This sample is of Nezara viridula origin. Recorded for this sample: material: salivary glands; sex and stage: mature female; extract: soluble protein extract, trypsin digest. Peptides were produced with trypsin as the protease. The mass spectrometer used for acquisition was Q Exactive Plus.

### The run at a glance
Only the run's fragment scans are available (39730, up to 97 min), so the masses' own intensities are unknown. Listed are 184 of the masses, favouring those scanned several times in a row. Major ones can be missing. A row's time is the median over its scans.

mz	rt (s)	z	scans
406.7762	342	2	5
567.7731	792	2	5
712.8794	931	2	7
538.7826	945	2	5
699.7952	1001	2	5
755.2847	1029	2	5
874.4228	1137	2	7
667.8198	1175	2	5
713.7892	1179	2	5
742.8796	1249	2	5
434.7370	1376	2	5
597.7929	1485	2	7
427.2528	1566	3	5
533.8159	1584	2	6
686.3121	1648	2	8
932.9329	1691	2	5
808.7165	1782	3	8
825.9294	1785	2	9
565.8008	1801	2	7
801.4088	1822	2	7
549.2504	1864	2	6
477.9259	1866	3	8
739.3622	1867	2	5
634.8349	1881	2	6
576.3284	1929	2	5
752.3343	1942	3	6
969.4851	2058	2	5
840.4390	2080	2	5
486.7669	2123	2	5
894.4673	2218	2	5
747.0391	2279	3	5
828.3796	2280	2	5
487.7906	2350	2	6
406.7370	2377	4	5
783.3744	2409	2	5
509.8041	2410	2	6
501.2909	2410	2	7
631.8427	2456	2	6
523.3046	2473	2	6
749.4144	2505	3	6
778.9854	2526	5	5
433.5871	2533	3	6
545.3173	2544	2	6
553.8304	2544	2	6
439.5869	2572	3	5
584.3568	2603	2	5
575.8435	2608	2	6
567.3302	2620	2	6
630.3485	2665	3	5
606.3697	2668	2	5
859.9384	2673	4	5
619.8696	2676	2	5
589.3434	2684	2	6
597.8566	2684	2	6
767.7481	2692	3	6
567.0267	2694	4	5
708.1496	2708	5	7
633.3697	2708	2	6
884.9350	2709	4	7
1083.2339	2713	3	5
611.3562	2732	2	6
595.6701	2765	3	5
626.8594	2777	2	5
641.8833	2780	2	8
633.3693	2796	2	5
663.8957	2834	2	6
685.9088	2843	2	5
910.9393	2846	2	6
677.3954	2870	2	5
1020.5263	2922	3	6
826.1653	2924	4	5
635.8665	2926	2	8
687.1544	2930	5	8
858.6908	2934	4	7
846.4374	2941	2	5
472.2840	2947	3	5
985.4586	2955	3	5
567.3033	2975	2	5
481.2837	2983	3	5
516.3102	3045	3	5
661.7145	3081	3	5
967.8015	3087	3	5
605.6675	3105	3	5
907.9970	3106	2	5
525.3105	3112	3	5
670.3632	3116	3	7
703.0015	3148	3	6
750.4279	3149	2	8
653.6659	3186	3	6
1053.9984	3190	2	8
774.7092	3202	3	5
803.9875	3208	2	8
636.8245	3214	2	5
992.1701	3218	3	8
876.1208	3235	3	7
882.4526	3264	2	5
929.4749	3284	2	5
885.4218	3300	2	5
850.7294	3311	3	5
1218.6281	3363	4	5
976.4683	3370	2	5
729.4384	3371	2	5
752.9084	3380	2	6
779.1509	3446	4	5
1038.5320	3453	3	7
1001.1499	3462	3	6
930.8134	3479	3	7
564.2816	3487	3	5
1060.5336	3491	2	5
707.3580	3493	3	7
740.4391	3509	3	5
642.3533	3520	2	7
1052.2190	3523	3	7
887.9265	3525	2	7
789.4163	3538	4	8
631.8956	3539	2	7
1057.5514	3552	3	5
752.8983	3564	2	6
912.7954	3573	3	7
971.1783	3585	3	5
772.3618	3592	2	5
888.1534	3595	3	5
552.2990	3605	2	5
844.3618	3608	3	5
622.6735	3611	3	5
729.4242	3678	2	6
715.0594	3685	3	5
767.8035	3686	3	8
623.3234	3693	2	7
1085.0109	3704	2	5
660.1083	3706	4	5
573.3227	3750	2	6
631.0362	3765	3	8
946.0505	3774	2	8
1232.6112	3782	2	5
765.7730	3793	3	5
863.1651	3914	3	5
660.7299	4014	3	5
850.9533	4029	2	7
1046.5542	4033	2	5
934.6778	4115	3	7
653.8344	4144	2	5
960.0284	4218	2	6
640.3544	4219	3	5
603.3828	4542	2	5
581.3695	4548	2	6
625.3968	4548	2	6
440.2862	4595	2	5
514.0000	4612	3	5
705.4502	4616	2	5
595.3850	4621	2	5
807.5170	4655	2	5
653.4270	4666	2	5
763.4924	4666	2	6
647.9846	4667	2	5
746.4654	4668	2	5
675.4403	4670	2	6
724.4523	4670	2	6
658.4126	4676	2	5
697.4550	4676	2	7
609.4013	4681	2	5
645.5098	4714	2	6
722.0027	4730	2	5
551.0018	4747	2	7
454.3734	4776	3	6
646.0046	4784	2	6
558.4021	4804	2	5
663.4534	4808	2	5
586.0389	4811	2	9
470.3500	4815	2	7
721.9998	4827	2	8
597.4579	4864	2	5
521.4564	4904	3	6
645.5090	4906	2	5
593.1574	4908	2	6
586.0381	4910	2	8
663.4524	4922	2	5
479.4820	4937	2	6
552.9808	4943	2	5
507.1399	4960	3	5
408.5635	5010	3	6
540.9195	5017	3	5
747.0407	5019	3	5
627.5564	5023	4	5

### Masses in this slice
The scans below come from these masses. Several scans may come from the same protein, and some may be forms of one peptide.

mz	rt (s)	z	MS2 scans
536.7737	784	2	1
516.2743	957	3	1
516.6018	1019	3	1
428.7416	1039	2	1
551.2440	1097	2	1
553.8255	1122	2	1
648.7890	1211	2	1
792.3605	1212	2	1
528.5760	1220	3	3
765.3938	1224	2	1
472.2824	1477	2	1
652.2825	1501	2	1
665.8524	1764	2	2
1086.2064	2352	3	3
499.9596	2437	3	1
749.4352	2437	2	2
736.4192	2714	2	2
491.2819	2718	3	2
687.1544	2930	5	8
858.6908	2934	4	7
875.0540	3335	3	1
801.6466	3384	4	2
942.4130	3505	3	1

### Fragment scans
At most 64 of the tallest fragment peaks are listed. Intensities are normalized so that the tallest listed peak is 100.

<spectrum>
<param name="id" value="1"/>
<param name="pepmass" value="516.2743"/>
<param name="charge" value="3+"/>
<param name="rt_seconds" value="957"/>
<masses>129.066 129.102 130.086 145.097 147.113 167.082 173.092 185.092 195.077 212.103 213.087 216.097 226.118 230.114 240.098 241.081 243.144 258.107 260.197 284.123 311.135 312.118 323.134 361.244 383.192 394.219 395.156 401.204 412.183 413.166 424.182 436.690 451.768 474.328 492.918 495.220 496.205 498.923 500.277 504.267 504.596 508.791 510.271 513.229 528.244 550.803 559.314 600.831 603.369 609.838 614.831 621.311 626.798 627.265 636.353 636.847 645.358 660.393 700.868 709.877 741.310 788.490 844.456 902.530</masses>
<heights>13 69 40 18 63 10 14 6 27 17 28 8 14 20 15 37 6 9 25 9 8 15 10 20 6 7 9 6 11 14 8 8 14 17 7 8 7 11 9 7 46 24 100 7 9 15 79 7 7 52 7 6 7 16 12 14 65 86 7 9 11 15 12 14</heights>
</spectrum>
Proposed peptide: QEATTNNKGEITLK
Confidence: 99%
From: RRM domain-containing protein (NEZAVI_LOCUS5128, A0A9P0H4U6)
Peak labels: 510.271: p-H2O+++, 660.393: y6, 559.314: y10++, 129.102: y1-H2O, 645.358: y12++, 147.113: y1, 609.838: y11++, 130.086: y1-NH3, 241.081: b2-NH3, 260.197: y2, 508.791: y9++, 361.244: y3, 230.114: a2, 145.097: internal AT-CO, 474.328: y4, 312.118: b3-NH3, 550.803: y10-NH3++, 240.098: b2-H2O, 788.490: y7, 173.092: internal AT, 451.768: y8++, 413.166: b4-NH3, 902.530: y8, 636.847: y12-NH3++, 636.353: y12-H2O++, 741.310: b7-H2O, 412.183: b4-H2O, 528.244: b10-H2O++, 709.877: y13++, 500.277: y9-NH3++, 258.107: b2, 216.097: internal TN, 311.135: b3-H2O, 513.229: b5-H2O, 603.369: y5, 600.831: y11-H2O++, 401.204: internal GEIT, 243.144: internal NK

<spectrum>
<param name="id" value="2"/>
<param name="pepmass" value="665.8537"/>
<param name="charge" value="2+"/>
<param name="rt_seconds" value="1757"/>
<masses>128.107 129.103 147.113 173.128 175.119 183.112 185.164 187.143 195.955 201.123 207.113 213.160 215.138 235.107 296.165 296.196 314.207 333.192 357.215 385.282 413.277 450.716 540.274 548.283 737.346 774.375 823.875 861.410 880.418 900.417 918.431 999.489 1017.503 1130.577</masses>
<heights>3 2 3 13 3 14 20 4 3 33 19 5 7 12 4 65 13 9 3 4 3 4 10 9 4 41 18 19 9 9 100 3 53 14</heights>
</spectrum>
Proposed peptide: VTIVGSPESQWK
Confidence: 99%
From: RRM domain-containing protein (NEZAVI_LOCUS5128, A0A9P0H4U6)
Peak labels: 918.431: y8, 296.196: b3-H2O, 1017.503: y9, 774.375: y6, 201.123: b2, 185.164: internal IV-CO, 861.410: y7, 1130.577: y10, 183.112: b2-H2O, 314.207: b3, 173.128: a2, 900.417: y8-H2O, 548.283: y4, 333.192: y2, 215.138: internal TI, 213.160: internal IV, 187.143: internal TI-CO, 385.282: a4, 450.716: y8-H2O++, 999.489: y9-H2O, 147.113: y1, 413.277: b4, 357.215: internal IVGS, 129.103: y1-H2O

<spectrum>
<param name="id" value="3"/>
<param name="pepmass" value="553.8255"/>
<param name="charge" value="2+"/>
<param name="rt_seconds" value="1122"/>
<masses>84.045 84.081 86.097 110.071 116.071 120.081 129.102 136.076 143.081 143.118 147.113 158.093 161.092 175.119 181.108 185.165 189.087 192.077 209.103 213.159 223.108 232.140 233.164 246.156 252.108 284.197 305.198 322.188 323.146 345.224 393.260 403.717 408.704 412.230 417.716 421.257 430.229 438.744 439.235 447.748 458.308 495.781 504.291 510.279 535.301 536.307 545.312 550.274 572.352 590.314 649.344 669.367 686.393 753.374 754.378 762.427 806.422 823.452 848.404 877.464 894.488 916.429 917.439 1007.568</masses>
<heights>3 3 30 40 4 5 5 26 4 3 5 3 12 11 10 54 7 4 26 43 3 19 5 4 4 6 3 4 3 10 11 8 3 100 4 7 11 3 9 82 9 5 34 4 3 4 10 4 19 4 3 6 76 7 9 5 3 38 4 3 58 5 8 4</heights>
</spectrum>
Proposed peptide: VLAHNNLIGR
Confidence: 99%
From: RRM domain-containing protein (NEZAVI_LOCUS5128, A0A9P0H4U6)
Peak labels: 412.230: y7++, 447.748: y8++, 686.393: y6, 894.488: y8, 185.165: a2, 213.159: b2, 110.071: imm(H), 823.452: y7, 504.291: y9++, 86.097: imm(L/I), 209.103: internal AH, 572.352: y5, 232.140: y2, 175.119: y1, 393.260: a4, 181.108: internal AH-CO, 545.312: p-NH3++, 345.224: y3, 439.235: y8-NH3++, 458.308: y4, 403.717: y7-NH3++, 421.257: b4, 669.367: y6-NH3, 284.197: b3, 762.427: b7, 495.781: y9-NH3++, 252.108: internal HN, 322.188: internal LAH, 1007.568: y9, 535.301: b5, 649.344: b6, 323.146: internal AHN, 158.093: y1-NH3, 877.464: y8-NH3, 806.422: y7-NH3

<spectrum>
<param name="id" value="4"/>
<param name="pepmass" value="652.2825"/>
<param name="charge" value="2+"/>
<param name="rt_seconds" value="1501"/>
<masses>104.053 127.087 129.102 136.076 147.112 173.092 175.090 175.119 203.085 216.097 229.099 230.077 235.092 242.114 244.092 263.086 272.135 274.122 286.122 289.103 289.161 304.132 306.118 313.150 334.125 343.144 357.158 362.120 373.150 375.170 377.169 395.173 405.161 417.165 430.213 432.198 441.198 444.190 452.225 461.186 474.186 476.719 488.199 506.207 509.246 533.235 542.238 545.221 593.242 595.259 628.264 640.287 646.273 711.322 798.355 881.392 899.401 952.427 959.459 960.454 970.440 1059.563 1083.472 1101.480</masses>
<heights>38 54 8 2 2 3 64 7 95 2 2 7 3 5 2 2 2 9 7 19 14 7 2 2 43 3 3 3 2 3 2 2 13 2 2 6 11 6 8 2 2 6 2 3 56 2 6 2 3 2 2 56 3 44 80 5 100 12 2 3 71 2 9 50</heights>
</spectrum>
Proposed peptide: AMMATSAMGYGGR
Confidence: 99%
From: RRM domain-containing protein (NEZAVI_LOCUS5128, A0A9P0H4U6)
Peak labels: 899.401: y9, 203.085: b2, 798.355: y8, 970.440: y10, 175.090: a2, 509.246: y5, 640.287: y6, 1101.480: y11, 711.322: y7, 334.125: b3, 104.053: imm(M), 289.161: y3, 405.161: b4, 952.427: y10-H2O, 441.198: y9-H2O++, 1083.472: y11-H2O, 452.225: y4, 304.132: internal MAT, 175.119: y1, 286.122: internal MAT-H2O, 476.719: y10-H2O++, 542.238: y11-H2O++, 881.392: y9-H2O, 173.092: internal AT, 235.092: internal MM-CO, 646.273: b7-H2O, 506.207: b5, 593.242: b6, 136.076: imm(Y), 488.199: b5-H2O, 263.086: internal MM, 377.169: a4, 272.135: y3-NH3

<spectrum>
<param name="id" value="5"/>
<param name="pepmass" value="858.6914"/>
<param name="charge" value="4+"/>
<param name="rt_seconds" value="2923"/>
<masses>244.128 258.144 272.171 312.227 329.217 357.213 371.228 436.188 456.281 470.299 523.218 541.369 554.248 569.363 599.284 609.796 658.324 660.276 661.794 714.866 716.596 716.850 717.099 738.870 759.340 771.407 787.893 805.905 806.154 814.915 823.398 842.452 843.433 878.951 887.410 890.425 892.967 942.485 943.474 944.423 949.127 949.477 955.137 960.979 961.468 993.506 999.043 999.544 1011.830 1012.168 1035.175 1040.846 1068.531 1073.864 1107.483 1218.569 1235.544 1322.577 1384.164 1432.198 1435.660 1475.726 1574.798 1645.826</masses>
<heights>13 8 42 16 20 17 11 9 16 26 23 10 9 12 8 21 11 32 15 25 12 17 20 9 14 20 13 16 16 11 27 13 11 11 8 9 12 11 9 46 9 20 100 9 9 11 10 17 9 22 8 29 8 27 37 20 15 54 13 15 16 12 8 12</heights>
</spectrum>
Proposed peptide: LVVSGLPPHLRPEDFEPLLSQYGQVHSC[+57.0215]EK
Confidence: 99%
From: RRM domain-containing protein (NEZAVI_LOCUS5128, A0A9P0H4U6)
Peak labels: 955.137: y24+++, 1322.577: y11, 944.423: y8, 1107.483: y9, 660.276: y5, 1040.846: y27+++, 823.398: y14++, 1073.864: y28+++, 523.218: y4, 1012.168: y26+++ isotope, 357.213: internal VSGL, 999.544: b18++ isotope, 312.227: b3, 456.281: b5, 1435.660: y12, 661.794: y11++, 1235.544: y10, 1432.198: y24++, 759.340: y6, 244.128: internal VSG, 569.363: b6, 541.369: a6, 999.043: b18++, 554.248: y9++, 1011.830: y26+++, 890.425: y22+++, 436.188: y3, 961.468: y16++, 258.144: y2-H2O, 887.410: y7

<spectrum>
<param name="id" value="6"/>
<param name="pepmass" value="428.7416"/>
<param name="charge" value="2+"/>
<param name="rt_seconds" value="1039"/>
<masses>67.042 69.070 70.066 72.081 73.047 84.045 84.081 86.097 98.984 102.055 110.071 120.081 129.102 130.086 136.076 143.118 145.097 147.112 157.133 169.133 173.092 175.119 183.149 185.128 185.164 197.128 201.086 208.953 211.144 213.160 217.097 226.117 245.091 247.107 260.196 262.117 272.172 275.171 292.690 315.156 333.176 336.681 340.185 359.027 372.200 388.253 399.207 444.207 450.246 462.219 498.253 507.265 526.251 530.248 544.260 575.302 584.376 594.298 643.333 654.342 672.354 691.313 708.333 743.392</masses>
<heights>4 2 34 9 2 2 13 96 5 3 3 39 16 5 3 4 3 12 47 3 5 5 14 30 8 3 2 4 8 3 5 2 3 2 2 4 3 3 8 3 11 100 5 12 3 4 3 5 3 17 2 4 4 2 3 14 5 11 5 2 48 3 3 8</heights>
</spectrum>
Proposed peptide: IAPLEGEK
Confidence: 95%
From: RRM domain-containing protein (NEZAVI_LOCUS5128, A0A9P0H4U6)
Peak labels: 336.681: y6++, 86.097: imm(L/I), 672.354: y6, 157.133: a2, 70.066: imm(P), 185.128: b2, 462.219: y4, 129.102: y1-H2O, 575.302: y5, 183.149: internal PL-CO, 84.081: imm(K-NH3), 147.112: y1, 333.176: y3, 211.144: internal PL, 743.392: y7, 444.207: y4-H2O, 340.185: internal PLE, 130.086: y1-NH3, 526.251: internal PLEGE, 372.200: y7++, 102.055: imm(E), 84.045: imm(E-H2O), 654.342: y6-H2O

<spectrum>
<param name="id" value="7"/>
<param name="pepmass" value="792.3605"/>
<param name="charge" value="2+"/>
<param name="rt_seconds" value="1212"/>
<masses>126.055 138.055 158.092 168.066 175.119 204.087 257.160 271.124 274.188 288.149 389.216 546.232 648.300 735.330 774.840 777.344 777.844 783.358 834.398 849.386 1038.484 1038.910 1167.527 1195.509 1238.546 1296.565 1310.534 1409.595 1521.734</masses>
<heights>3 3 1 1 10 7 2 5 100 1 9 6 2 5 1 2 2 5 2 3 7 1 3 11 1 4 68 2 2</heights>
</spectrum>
Proposed peptide: MREEGFVSGSDDVR
Confidence: 99%
From: RRM domain-containing protein (NEZAVI_LOCUS5128, A0A9P0H4U6)
Peak labels: 274.188: y2, 1310.534: b12, 1195.509: b11, 175.119: y1, 389.216: y3, 1038.484: y10, 546.232: b4, 783.358: p-H2O++, 735.330: y7, 271.124: b2-NH3, 1296.565: y12, 849.386: b7, 1167.527: y11, 1409.595: b13, 257.160: y2-NH3, 834.398: y8, 648.300: y6, 158.092: y1-NH3, 288.149: b2

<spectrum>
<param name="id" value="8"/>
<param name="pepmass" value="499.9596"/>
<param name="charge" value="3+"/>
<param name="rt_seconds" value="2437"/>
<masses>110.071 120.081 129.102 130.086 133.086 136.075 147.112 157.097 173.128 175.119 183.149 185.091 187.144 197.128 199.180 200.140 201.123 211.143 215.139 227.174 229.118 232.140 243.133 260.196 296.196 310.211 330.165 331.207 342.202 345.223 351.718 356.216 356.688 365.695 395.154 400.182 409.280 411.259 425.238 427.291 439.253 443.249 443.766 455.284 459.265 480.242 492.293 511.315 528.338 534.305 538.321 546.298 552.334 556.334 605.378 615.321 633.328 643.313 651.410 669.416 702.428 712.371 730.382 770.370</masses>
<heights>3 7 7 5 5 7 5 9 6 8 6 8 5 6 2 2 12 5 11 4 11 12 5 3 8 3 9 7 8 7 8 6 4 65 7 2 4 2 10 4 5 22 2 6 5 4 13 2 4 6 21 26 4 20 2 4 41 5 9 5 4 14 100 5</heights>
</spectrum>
Proposed peptide: LTVEILVPSSQVGR
Confidence: 99%
From: RRM domain-containing protein (NEZAVI_LOCUS5128, A0A9P0H4U6)
Peak labels: 730.382: y7, 365.695: y7++, 633.328: y6, 546.298: y5, 443.249: b4, 538.321: b5-H2O, 556.334: b5, 712.371: y7-H2O, 232.140: y2, 201.123: internal TV, 229.118: internal VE, 215.139: b2, 425.238: b4-H2O, 330.165: internal TVE, 651.410: b6-H2O, 157.097: internal VG, 175.119: y1, 342.202: internal VEI, 185.091: internal PS, 296.196: b3-H2O, 129.102: internal VG-CO, 331.207: y3, 197.128: b2-H2O, 173.128: internal TV-CO, 356.216: internal EIL, 455.284: internal VEIL, 243.133: internal EI, 669.416: b6, 187.144: a2, 459.265: y4, 528.338: a5, 227.174: internal IL, 615.321: y6-H2O, 356.688: y7-H2O++, 310.211: internal LVP, 400.182: internal PSSQ, 199.180: internal IL-CO

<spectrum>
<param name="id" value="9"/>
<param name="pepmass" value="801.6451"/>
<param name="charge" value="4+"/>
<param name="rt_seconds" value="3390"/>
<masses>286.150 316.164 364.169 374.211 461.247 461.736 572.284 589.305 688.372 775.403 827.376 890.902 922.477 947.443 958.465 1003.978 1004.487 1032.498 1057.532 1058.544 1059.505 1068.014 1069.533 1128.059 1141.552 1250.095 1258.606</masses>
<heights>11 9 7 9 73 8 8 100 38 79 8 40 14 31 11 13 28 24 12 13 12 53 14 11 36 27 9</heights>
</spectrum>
Proposed peptide: LPEQGSSGAQEEETTVHIIGAFFSVQSAQR
Confidence: 90%
From: RRM domain-containing protein (NEZAVI_LOCUS5128, A0A9P0H4U6)
Peak labels: 589.305: y5, 775.403: y7, 461.247: y4, 1068.014: b21++, 890.902: b17++, 688.372: y6, 1141.552: b22++, 947.443: b18++, 1004.487: b19++ isotope, 1250.095: b24-NH3++, 1032.498: b20++, 1069.533: y9, 922.477: y8, 1003.978: b19++, 1059.505: b21-NH3++, 286.150: y2-NH3, 374.211: y3, 1258.606: b24++, 461.736: y8++, 572.284: y5-NH3, 827.376: b9

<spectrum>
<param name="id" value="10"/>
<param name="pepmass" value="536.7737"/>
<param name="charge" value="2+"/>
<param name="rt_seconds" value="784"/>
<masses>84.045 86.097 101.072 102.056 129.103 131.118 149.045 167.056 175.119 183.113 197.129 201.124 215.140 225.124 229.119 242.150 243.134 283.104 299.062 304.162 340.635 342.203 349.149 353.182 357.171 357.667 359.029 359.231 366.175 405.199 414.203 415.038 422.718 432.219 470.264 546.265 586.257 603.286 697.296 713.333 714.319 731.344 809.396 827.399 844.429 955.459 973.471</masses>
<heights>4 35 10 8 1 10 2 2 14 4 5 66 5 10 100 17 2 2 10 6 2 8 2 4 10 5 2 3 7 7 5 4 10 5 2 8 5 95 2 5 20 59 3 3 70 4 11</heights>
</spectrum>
Proposed peptide: VELQGNQER
Confidence: 99%
From: RRM domain-containing protein (NEZAVI_LOCUS5128, A0A9P0H4U6)
Peak labels: 229.119: b2, 603.286: y5, 844.429: y7, 201.124: a2, 731.344: y6, 86.097: imm(L/I), 714.319: y6-NH3, 242.150: internal LQ, 175.119: y1, 973.471: y8, 357.171: y6-H2O++, 101.072: imm(Q), 422.718: y7++, 225.124: internal EL-H2O, 546.265: y4, 342.203: b3, 102.056: imm(E), 366.175: y6++, 304.162: y2, 713.333: y6-H2O, 215.140: internal EL-CO, 432.219: y3, 586.257: y5-NH3, 84.045: imm(E-H2O), 955.459: y8-H2O, 827.399: y7-NH3, 243.134: internal EL, 470.264: b4

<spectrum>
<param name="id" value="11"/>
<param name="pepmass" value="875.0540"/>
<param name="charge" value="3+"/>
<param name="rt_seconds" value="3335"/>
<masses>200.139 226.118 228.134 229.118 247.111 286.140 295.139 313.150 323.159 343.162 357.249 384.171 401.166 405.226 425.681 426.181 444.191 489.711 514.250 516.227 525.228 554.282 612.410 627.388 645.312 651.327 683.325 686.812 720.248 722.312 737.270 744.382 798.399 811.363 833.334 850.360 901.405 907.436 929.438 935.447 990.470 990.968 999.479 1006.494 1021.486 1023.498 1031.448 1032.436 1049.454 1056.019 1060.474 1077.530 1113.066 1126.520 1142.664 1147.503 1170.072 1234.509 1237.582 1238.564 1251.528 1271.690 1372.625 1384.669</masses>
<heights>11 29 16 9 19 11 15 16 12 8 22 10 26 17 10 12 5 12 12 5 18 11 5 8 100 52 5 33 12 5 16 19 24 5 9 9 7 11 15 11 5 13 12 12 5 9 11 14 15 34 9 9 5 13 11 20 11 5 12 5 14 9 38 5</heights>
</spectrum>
Proposed peptide: QSYENDLQAMAPQSMMFPGLHPM
Confidence: 99%
From: RRM domain-containing protein (NEZAVI_LOCUS5128, A0A9P0H4U6)
Peak labels: 651.327: y6, 1372.625: y12, 686.812: y12++, 798.399: y7, 1147.503: y10, 247.111: y2, 405.226: internal PGLH, 313.150: internal PQS, 737.270: b6, 1049.454: b9, 295.139: internal PQS-H2O, 929.438: y8, 1251.528: b11, 1032.436: b9-NH3, 720.248: b6-NH3, 1031.448: b9-H2O, 554.282: y5, 384.171: y3, 1060.474: y9, 833.334: b7-NH3, 850.360: b7, 343.162: internal NDL, 1234.509: b11-NH3, 444.191: internal PQSM

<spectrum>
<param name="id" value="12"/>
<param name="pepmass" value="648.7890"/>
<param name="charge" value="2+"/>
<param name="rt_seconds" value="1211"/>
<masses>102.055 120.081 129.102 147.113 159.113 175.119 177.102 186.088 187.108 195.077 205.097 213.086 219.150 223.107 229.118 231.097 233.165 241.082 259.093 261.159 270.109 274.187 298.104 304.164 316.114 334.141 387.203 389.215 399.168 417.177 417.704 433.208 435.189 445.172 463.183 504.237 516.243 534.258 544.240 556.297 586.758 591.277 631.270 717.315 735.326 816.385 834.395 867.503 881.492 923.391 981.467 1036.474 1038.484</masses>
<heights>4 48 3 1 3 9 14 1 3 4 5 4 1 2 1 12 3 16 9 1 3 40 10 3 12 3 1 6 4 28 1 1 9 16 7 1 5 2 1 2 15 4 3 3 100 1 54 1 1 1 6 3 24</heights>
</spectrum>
Against scan 7, the neutral mass is about 287.14 Da lighter. Shared peaks include that scan's y1, y2, y3, y7, y8 and y10. Moved by the same mass: scan 7's b4 to 259.093 (b2 here).
Proposed peptide: EEGFVSGSDDVR
Confidence: 99%
From: RRM domain-containing protein (NEZAVI_LOCUS5128, A0A9P0H4U6)
Peak labels: 735.326: y7, 834.395: y8, 120.081: imm(F), 274.187: y2, 1038.484: y10, 445.172: b4-H2O, 241.082: b2-H2O, 177.102: internal GF-CO, 231.097: a2, 316.114: b3, 298.104: b3-H2O, 435.189: a4, 259.093: b2, 175.119: y1, 463.183: b4, 389.215: y3, 981.467: y9, 205.097: internal GF, 102.055: a1, 591.277: y5, 304.164: internal GFV, 334.141: internal EGF, 717.315: y7-H2O, 187.108: internal VS, 631.270: b6-H2O, 159.113: internal VS-CO, 544.240: b5-H2O, 816.385: y8-H2O, 504.237: y4, 417.704: y8++, 433.208: internal EGFV

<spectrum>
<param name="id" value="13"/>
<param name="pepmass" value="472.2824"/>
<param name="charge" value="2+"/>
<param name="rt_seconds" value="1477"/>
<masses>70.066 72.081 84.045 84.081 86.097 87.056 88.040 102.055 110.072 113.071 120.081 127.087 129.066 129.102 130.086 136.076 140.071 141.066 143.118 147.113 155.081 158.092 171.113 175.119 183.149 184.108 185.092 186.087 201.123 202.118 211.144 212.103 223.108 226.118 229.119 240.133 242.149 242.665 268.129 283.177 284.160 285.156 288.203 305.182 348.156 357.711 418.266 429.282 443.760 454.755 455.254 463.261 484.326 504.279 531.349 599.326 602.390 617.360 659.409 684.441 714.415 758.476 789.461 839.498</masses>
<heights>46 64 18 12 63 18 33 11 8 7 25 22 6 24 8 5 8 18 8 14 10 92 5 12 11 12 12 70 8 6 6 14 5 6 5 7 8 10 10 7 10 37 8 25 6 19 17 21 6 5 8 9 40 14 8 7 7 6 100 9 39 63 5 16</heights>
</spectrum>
Proposed peptide: NAVGAIIGTK
Confidence: 99%
From: RRM domain-containing protein (NEZAVI_LOCUS5128, A0A9P0H4U6)
Peak labels: 659.409: y7, 158.092: a2, 186.087: b2, 72.081: imm(V), 758.476: y8, 86.097: imm(L/I), 285.156: b3, 305.182: y3, 129.102: y1-H2O, 87.056: a1, 418.266: y4, 147.113: y1, 84.081: imm(K-NH3), 268.129: b3-NH3, 531.349: y5, 143.118: internal AV-CO, 242.149: internal GAI, 130.086: y1-NH3, 602.390: y6, 129.066: internal GA, 171.113: internal AV

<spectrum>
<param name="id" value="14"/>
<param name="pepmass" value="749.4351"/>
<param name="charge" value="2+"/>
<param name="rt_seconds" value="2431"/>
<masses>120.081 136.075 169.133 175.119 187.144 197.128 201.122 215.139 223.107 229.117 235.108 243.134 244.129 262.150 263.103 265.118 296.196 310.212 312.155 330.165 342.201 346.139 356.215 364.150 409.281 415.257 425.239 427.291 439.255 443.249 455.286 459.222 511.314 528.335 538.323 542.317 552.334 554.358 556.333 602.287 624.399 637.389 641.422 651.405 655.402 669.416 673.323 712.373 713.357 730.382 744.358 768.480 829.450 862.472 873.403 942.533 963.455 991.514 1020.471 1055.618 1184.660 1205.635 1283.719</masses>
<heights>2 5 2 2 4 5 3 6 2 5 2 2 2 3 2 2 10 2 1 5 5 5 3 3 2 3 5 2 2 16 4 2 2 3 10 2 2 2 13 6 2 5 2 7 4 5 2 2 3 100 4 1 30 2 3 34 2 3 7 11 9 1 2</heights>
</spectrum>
The same neutral mass as scan 8, at another charge and at about the same time. Shared peaks include scan 8's b2, b4, b5, b6, y1 and y7.
Proposed peptide: LTVEILVPSSQVGR
Confidence: 99%
From: RRM domain-containing protein (NEZAVI_LOCUS5128, A0A9P0H4U6)
Peak labels: 730.382: y7, 942.533: y9, 829.450: y8, 443.249: b4, 556.333: b5, 1055.618: y10, 538.323: b5-H2O, 296.196: b3-H2O, 1184.660: y11, 651.405: b6-H2O, 215.139: b2, 669.416: b6, 197.128: b2-H2O, 342.201: internal VEI, 425.239: b4-H2O, 330.165: internal TVE, 229.117: internal VE, 455.286: internal VEIL, 187.144: a2, 201.122: internal TV, 415.257: a4, 356.215: internal EIL, 528.335: a5, 713.357: y7-NH3, 1283.719: y12, 243.134: internal EI, 175.119: y1, 641.422: a6, 712.373: y7-H2O, 310.212: internal LVP, 312.155: internal TVE-H2O, 768.480: b7

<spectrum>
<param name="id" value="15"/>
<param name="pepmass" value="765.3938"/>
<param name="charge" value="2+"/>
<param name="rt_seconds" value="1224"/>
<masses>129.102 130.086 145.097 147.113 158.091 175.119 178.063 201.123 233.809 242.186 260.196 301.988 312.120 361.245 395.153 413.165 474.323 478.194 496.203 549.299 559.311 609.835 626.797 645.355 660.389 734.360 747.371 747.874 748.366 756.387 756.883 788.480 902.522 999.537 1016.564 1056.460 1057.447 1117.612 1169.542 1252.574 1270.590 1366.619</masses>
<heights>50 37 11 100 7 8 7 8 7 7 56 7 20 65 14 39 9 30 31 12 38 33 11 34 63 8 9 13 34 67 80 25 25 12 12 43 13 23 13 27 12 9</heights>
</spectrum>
Against scan 1, this peptide measures about 17.03 Da lighter. Recurring here: scan 1's y3, y4, y6, y7, y8, y10++, y11++ and y12++.
Proposed peptide: [-17.0265]-QEATTNNKGEITLK
Confidence: 99%
From: RRM domain-containing protein (NEZAVI_LOCUS5128, A0A9P0H4U6)
Peak labels: 147.113: y1, 756.883: p-NH3++, 756.387: p-H2O++, 361.245: y3, 660.389: y6, 260.196: y2, 129.102: y1-H2O, 1056.460: b10, 413.165: b4, 559.311: y10++, 130.086: y1-NH3, 645.355: y12++, 609.835: y11++, 496.203: b5-H2O, 1252.574: b12-H2O, 788.480: y7, 902.522: y8, 1117.612: y10, 312.120: b3, 395.153: b4-H2O, 1169.542: b11, 1270.590: b12, 1016.564: y9, 999.537: y9-NH3, 626.797: b12-H2O++, 474.323: y4, 242.186: y2-H2O

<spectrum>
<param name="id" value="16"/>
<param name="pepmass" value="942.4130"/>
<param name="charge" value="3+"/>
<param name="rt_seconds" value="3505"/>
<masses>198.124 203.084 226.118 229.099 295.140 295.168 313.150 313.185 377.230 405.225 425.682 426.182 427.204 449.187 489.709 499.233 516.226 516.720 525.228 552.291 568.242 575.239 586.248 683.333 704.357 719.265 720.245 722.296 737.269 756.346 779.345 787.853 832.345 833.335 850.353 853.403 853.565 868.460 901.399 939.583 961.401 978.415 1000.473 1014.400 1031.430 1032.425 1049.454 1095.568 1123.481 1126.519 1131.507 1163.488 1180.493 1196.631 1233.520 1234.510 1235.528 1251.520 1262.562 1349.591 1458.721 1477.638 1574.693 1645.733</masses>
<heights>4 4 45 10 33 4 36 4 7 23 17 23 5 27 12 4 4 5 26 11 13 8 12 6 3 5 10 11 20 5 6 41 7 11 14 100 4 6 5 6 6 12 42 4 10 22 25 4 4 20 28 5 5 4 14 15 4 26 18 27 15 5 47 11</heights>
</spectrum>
Against scan 11, the neutral mass is about 202.08 Da heavier. The peaks in common include scan 11's b6, b7, b9 and b11. Shifted by that mass: scan 11's y2 to 449.187 (y4 here), y3 to 586.248 (y5 here), y5 to 756.346 (y7 here), y6 to 853.403 (y8 here), y7 to 1000.473 (y9 here).
Proposed peptide: QSYENDLQAMAPQSMMFPGLHPMAM
Confidence: 99%
From: RRM domain-containing protein (NEZAVI_LOCUS5128, A0A9P0H4U6)
Peak labels: 853.403: y8, 1574.693: y14, 226.118: internal PQ, 1000.473: y9, 787.853: y14++, 313.150: internal PQS, 295.140: internal PQS-H2O, 1131.507: y10, 449.187: y4, 1349.591: y12, 1251.520: b11, 1049.454: b9, 405.225: internal PGLH, 1032.425: b9-NH3, 737.269: b6, 1262.562: y11, 1234.510: b11-NH3, 1233.520: b11-H2O, 850.353: b7, 586.248: y5, 978.415: b8, 722.296: internal PQSMMF, 1645.733: y15, 833.335: b7-NH3, 229.099: internal PM, 1031.430: b9-H2O, 720.245: b6-NH3, 832.345: b7-H2O, 961.401: b8-NH3, 779.345: y14-NH3++, 719.265: b6-H2O, 756.346: y7, 427.204: y8++, 1477.638: y13, 1180.493: b10, 313.185: internal LQA, 198.124: internal PQ-CO, 203.084: y2-H2O

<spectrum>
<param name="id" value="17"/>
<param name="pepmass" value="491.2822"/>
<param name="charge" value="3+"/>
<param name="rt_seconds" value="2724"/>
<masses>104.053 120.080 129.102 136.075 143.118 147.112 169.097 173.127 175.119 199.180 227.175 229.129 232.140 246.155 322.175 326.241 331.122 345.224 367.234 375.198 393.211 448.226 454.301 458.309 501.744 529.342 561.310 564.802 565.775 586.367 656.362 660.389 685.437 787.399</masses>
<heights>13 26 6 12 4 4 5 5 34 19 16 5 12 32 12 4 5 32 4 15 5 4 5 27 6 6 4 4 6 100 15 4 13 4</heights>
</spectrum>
Proposed peptide: ILVQSDMVGAIIGR
Confidence: 99%
From: RRM domain-containing protein (NEZAVI_LOCUS5128, A0A9P0H4U6)
Peak labels: 586.367: y6, 175.119: y1, 345.224: y3, 458.309: y4, 199.180: a2, 227.175: b2, 656.362: b6, 104.053: imm(M), 685.437: y7, 232.140: y2, 529.342: y5, 331.122: internal QSD, 454.301: b4, 564.802: y11-H2O++, 787.399: b7, 326.241: b3

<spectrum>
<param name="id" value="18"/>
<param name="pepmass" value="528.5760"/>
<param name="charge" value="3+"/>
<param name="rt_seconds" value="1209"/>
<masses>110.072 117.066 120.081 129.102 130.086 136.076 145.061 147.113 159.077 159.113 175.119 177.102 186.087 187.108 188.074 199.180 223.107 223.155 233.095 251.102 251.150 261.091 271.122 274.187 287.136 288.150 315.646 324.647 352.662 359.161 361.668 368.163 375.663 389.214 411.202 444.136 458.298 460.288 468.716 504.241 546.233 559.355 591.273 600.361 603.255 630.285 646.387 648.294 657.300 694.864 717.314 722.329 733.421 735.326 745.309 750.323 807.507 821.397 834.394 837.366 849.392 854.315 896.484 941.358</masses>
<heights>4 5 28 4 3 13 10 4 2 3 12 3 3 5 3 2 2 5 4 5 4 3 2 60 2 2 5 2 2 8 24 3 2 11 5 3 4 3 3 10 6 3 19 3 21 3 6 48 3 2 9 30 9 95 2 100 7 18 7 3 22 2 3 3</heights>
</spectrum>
Same neutral mass as scan 7, at another charge and at about the same time. Recurring here: that scan's b4, b7, y1, y2, y3, y6, y7 and y8.
Proposed peptide: MREEGFVSGSDDVR
Confidence: 99%
From: RRM domain-containing protein (NEZAVI_LOCUS5128, A0A9P0H4U6)
Peak labels: 750.323: b6, 735.326: y7, 274.187: y2, 648.294: y6, 722.329: a6, 120.081: imm(F), 849.392: b7, 603.255: b5, 591.273: y5, 821.397: a7, 175.119: y1, 389.214: y3, 145.061: internal SG, 504.241: y4, 717.314: y7-H2O, 359.161: y7-H2O++, 834.394: y8, 546.233: b4, 187.108: internal VS, 315.646: y6-H2O++, 117.066: internal SG-CO, 368.163: y7++, 630.285: y6-H2O, 468.716: b8++, 159.113: internal VS-CO, 271.122: b2-NH3, 288.150: b2, 324.647: y6++, 375.663: b6++, 287.136: y5-H2O++

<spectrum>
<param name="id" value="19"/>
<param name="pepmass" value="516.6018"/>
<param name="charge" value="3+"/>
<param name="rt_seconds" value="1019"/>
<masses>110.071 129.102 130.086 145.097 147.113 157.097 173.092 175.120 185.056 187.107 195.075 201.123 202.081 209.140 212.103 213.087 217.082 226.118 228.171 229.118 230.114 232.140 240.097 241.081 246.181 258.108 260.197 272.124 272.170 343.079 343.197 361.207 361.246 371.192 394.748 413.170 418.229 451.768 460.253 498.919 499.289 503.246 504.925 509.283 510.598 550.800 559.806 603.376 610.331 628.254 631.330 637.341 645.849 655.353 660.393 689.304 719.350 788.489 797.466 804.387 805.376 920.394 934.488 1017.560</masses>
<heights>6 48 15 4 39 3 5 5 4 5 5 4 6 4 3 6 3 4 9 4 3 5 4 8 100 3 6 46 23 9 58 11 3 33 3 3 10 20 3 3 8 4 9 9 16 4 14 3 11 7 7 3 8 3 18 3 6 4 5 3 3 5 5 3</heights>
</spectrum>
Against scan 1, the neutral mass is about 0.98 Da heavier. Shared peaks include scan 1's b2, y1, y2, y3, y5, y6, y7 and y8++. Shifted by that mass, divided by the ion's charge: scan 1's y9++ to 509.283, y10++ to 559.806, y11++ to 610.331, y12++ to 645.849.
Proposed peptide: QEATTN[+0.9840]NKGEITLK
Confidence: 95%
Close rivals: QEATTNN[+0.9840]KGEITLK - 5%
From: RRM domain-containing protein (NEZAVI_LOCUS5128, A0A9P0H4U6)
Peak labels (top candidate): 129.102: y1-H2O, 147.113: y1, 451.768: y8++, 660.393: y6, 510.598: p-H2O+++, 130.086: y1-NH3, 559.806: y10++, 610.331: y11++, 509.283: y9++, 241.081: b2-NH3, 645.849: y12++, 628.254: b6-H2O, 260.197: y2, 550.800: y10-H2O++, 240.097: b2-H2O, 788.489: y7, 258.108: b2, 603.376: y5, 394.748: y7++, 361.246: y3, 413.170: b4-NH3, 230.114: a2, 1017.560: y9, 637.341: y12-NH3++

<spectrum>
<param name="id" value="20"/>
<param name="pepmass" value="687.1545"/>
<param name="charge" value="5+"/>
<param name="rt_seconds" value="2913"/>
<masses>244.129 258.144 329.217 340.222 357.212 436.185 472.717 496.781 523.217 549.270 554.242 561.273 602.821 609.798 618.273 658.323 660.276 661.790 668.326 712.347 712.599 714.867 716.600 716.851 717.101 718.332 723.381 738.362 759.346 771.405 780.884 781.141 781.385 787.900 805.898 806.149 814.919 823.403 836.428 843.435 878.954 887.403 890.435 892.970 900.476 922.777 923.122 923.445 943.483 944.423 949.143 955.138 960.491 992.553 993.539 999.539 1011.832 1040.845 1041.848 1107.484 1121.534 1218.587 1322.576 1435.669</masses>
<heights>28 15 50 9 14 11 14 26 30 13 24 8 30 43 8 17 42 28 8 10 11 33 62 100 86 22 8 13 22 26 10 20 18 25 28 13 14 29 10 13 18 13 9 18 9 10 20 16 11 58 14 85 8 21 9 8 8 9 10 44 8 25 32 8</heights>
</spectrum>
The same neutral mass as scan 5, in a different charge state and at about the same time. The peaks in common include scan 5's y11, y11++, y12, y14++, y22+++, y24+++, y26+++ and y27+++.
Proposed peptide: LVVSGLPPHLRPEDFEPLLSQYGQVHSC[+57.0215]EK
Confidence: 99%
From: RRM domain-containing protein (NEZAVI_LOCUS5128, A0A9P0H4U6)
Peak labels: 955.138: y24+++, 944.423: y8, 1107.484: y9, 660.276: y5, 1322.576: y11, 523.217: y4, 823.403: y14++, 661.790: y11++, 244.129: internal VSG, 554.242: y9++, 759.346: y6, 718.332: y12++, 258.144: y2-H2O, 357.212: internal VSGL, 472.717: y8++, 887.403: y7, 549.270: y14+++, 436.185: y3, 922.777: y23+++, 1040.845: y27+++, 890.435: y22+++, 1435.669: y12, 618.273: y10++, 1011.832: y26+++, 999.539: b27+++

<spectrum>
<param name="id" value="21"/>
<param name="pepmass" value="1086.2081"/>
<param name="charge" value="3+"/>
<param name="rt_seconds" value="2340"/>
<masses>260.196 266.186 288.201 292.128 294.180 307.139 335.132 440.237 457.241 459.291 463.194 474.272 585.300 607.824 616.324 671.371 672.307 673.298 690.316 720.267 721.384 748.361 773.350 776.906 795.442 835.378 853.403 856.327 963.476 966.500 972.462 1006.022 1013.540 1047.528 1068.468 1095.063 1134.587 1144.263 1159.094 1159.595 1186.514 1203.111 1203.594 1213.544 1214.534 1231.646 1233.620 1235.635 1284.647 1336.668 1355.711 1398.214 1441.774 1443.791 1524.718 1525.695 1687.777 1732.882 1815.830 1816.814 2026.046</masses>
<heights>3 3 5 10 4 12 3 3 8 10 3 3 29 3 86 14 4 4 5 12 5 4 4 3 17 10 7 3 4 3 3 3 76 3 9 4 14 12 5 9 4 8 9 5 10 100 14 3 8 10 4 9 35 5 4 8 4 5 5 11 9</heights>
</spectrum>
Proposed peptide: GGGYQGGLYSGAYPPVYQPIPPASHAPDAQIK
Confidence: 99%
From: RRM domain-containing protein (NEZAVI_LOCUS5128, A0A9P0H4U6)
Peak labels: 1231.646: y12, 616.324: y12++, 1013.540: y19++, 1441.774: y14, 585.300: internal PPVYQ, 671.371: y6, 1134.587: y11, 307.139: a4, 459.291: y4, 835.378: b9-H2O, 292.128: internal YQ, 1159.595: y22++ isotope, 2026.046: y19, 1068.468: b12, 457.241: internal YPPV, 1213.544: b13-H2O, 1732.882: y16, 1815.830: b18, 690.316: b8, 1159.094: y22++, 721.384: y14++, 672.307: b8-H2O, 1687.777: b17, 1095.063: y20++, 673.298: b8-NH3, 1524.718: b16, 294.180: internal PPV, 463.194: b5, 776.906: y15-NH3++, 966.500: y9, 440.237: y8++, 335.132: b4, 260.196: y2

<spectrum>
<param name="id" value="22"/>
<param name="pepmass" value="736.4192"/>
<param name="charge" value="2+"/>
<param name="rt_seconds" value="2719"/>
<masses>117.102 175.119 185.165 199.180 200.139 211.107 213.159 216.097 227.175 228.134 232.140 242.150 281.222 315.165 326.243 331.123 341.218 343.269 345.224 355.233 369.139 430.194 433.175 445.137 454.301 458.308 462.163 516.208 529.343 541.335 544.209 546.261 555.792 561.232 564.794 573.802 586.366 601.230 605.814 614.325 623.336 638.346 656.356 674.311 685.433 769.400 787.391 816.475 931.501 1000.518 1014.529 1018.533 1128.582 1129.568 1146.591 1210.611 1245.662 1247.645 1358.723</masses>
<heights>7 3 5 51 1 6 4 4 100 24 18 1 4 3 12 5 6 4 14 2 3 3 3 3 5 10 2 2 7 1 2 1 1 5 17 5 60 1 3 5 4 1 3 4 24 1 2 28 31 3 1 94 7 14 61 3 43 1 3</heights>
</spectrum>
Same neutral mass as scan 17, in a different charge state and at about the same time. Shared peaks include that scan's b6, y1, y2, y3, y4, y5, y6 and y7.
Proposed peptide: ILVQSDMVGAIIGR
Confidence: 99%
From: RRM domain-containing protein (NEZAVI_LOCUS5128, A0A9P0H4U6)
Peak labels: 227.175: b2, 1018.533: y10, 1146.591: y11, 586.366: y6, 199.180: a2, 1245.662: y12, 931.501: y9, 816.475: y8, 685.433: y7, 228.134: internal VQ, 232.140: y2, 564.794: y11-H2O++, 345.224: y3, 1129.568: y11-NH3, 326.243: b3, 458.308: y4, 529.343: y5, 1128.582: y11-H2O, 341.218: internal LVQ, 573.802: y11++, 614.325: y12-H2O++, 185.165: internal LV-CO, 454.301: b4, 331.123: internal QSD, 216.097: internal QS, 623.336: y12++, 213.159: internal LV, 175.119: y1, 315.165: internal VQS, 430.194: internal VQSD, 433.175: internal SDMV, 656.356: b6, 1000.518: y10-H2O, 355.233: internal GAII, 462.163: internal QSDM, 541.335: b5, 200.139: internal VQ-CO, 242.150: internal GAI, 1014.529: b10, 638.346: b6-H2O

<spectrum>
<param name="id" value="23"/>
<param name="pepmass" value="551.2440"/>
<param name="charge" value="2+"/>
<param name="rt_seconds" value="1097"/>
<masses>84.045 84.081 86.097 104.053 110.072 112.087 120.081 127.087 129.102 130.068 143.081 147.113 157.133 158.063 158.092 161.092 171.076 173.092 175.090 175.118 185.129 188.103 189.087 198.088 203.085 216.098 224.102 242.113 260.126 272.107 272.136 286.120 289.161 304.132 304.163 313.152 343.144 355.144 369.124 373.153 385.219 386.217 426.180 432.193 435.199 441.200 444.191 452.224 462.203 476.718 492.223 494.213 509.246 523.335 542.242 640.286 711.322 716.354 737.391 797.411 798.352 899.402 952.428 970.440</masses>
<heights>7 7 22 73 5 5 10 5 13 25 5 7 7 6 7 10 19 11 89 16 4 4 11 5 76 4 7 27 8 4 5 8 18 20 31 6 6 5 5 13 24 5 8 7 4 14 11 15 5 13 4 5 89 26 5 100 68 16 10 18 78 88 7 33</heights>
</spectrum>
Against scan 4, the neutral mass is about 202.08 Da lighter. The peaks in common include scan 4's y3, y4, y5, y6, y7, y8, y9 and y10. Moved by the same mass: that scan's b4 to 203.085 (b2 here), b5 to 304.132 (b3 here).
Proposed peptide: MATSAMGYGGR
Confidence: 99%
From: RRM domain-containing protein (NEZAVI_LOCUS5128, A0A9P0H4U6)
Peak labels: 640.286: y6, 509.246: y5, 175.090: a2, 899.402: y9, 798.352: y8, 203.085: b2, 104.053: imm(M), 711.322: y7, 970.440: y10, 242.113: internal ATS-H2O, 304.132: b3, 171.076: internal TS-H2O, 289.161: y3, 175.118: y1, 452.224: y4, 441.200: y9-H2O++, 373.153: b4-H2O, 476.718: y10-H2O++, 173.092: internal AT, 189.087: internal TS, 444.191: b5-H2O, 161.092: internal TS-CO, 286.120: b3-H2O, 260.126: internal ATS, 158.092: y1-NH3, 952.428: y10-H2O, 272.136: y3-NH3, 462.203: b5, 542.242: p-H2O++, 112.087: imm(R-NH3), 435.199: y4-NH3, 492.223: y5-NH3

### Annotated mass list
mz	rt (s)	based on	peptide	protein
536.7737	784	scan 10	VELQGNQER	RRM domain-containing protein (A0A9P0H4U6)
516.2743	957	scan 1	QEATTNNKGEITLK	RRM domain-containing protein (A0A9P0H4U6)
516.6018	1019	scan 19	QEATTN[+0.9840]NKGEITLK (site uncertain)	RRM domain-containing protein (A0A9P0H4U6)
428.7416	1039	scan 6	IAPLEGEK	RRM domain-containing protein (A0A9P0H4U6)
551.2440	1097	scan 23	MATSAMGYGGR	RRM domain-containing protein (A0A9P0H4U6)
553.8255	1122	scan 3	VLAHNNLIGR	RRM domain-containing protein (A0A9P0H4U6)
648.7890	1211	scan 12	EEGFVSGSDDVR	RRM domain-containing protein (A0A9P0H4U6)
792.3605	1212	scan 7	MREEGFVSGSDDVR	RRM domain-containing protein (A0A9P0H4U6)
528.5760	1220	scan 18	MREEGFVSGSDDVR	RRM domain-containing protein (A0A9P0H4U6)
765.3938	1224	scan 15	[-17.0265]-QEATTNNKGEITLK	RRM domain-containing protein (A0A9P0H4U6)
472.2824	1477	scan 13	NAVGAIIGTK	RRM domain-containing protein (A0A9P0H4U6)
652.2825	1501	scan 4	AMMATSAMGYGGR	RRM domain-containing protein (A0A9P0H4U6)
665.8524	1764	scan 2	VTIVGSPESQWK	RRM domain-containing protein (A0A9P0H4U6)
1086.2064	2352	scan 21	GGGYQGGLYSGAYPPVYQPIPPASHAPDAQIK	RRM domain-containing protein (A0A9P0H4U6)
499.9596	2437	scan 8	LTVEILVPSSQVGR	RRM domain-containing protein (A0A9P0H4U6)
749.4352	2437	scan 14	LTVEILVPSSQVGR	RRM domain-containing protein (A0A9P0H4U6)
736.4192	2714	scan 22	ILVQSDMVGAIIGR	RRM domain-containing protein (A0A9P0H4U6)
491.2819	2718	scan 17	ILVQSDMVGAIIGR	RRM domain-containing protein (A0A9P0H4U6)
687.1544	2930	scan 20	LVVSGLPPHLRPEDFEPLLSQYGQVHSC[+57.0215]EK	RRM domain-containing protein (A0A9P0H4U6)
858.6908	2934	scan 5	LVVSGLPPHLRPEDFEPLLSQYGQVHSC[+57.0215]EK	RRM domain-containing protein (A0A9P0H4U6)
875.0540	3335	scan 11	QSYENDLQAMAPQSMMFPGLHPM	RRM domain-containing protein (A0A9P0H4U6)
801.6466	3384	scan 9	LPEQGSSGAQEEETTVHIIGAFFSVQSAQR	RRM domain-containing protein (A0A9P0H4U6)
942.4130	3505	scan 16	QSYENDLQAMAPQSMMFPGLHPMAM	RRM domain-containing protein (A0A9P0H4U6)

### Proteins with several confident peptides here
- Scans 1, 2, 3, 4, 5, 6, 7, 8, 9, 10, 11, 12, 13, 14, 15, 16, 17, 18, 19, 20, 21, 22 and 23: 17 peptides of RRM domain-containing protein (NEZAVI_LOCUS5128, A0A9P0H4U6). These scans cover residues 29-58, 98-106, 137-150, 203-226, 285-352, 379-388, 405-412, 424-435, 444-471 and 493-522 of its 551 residues.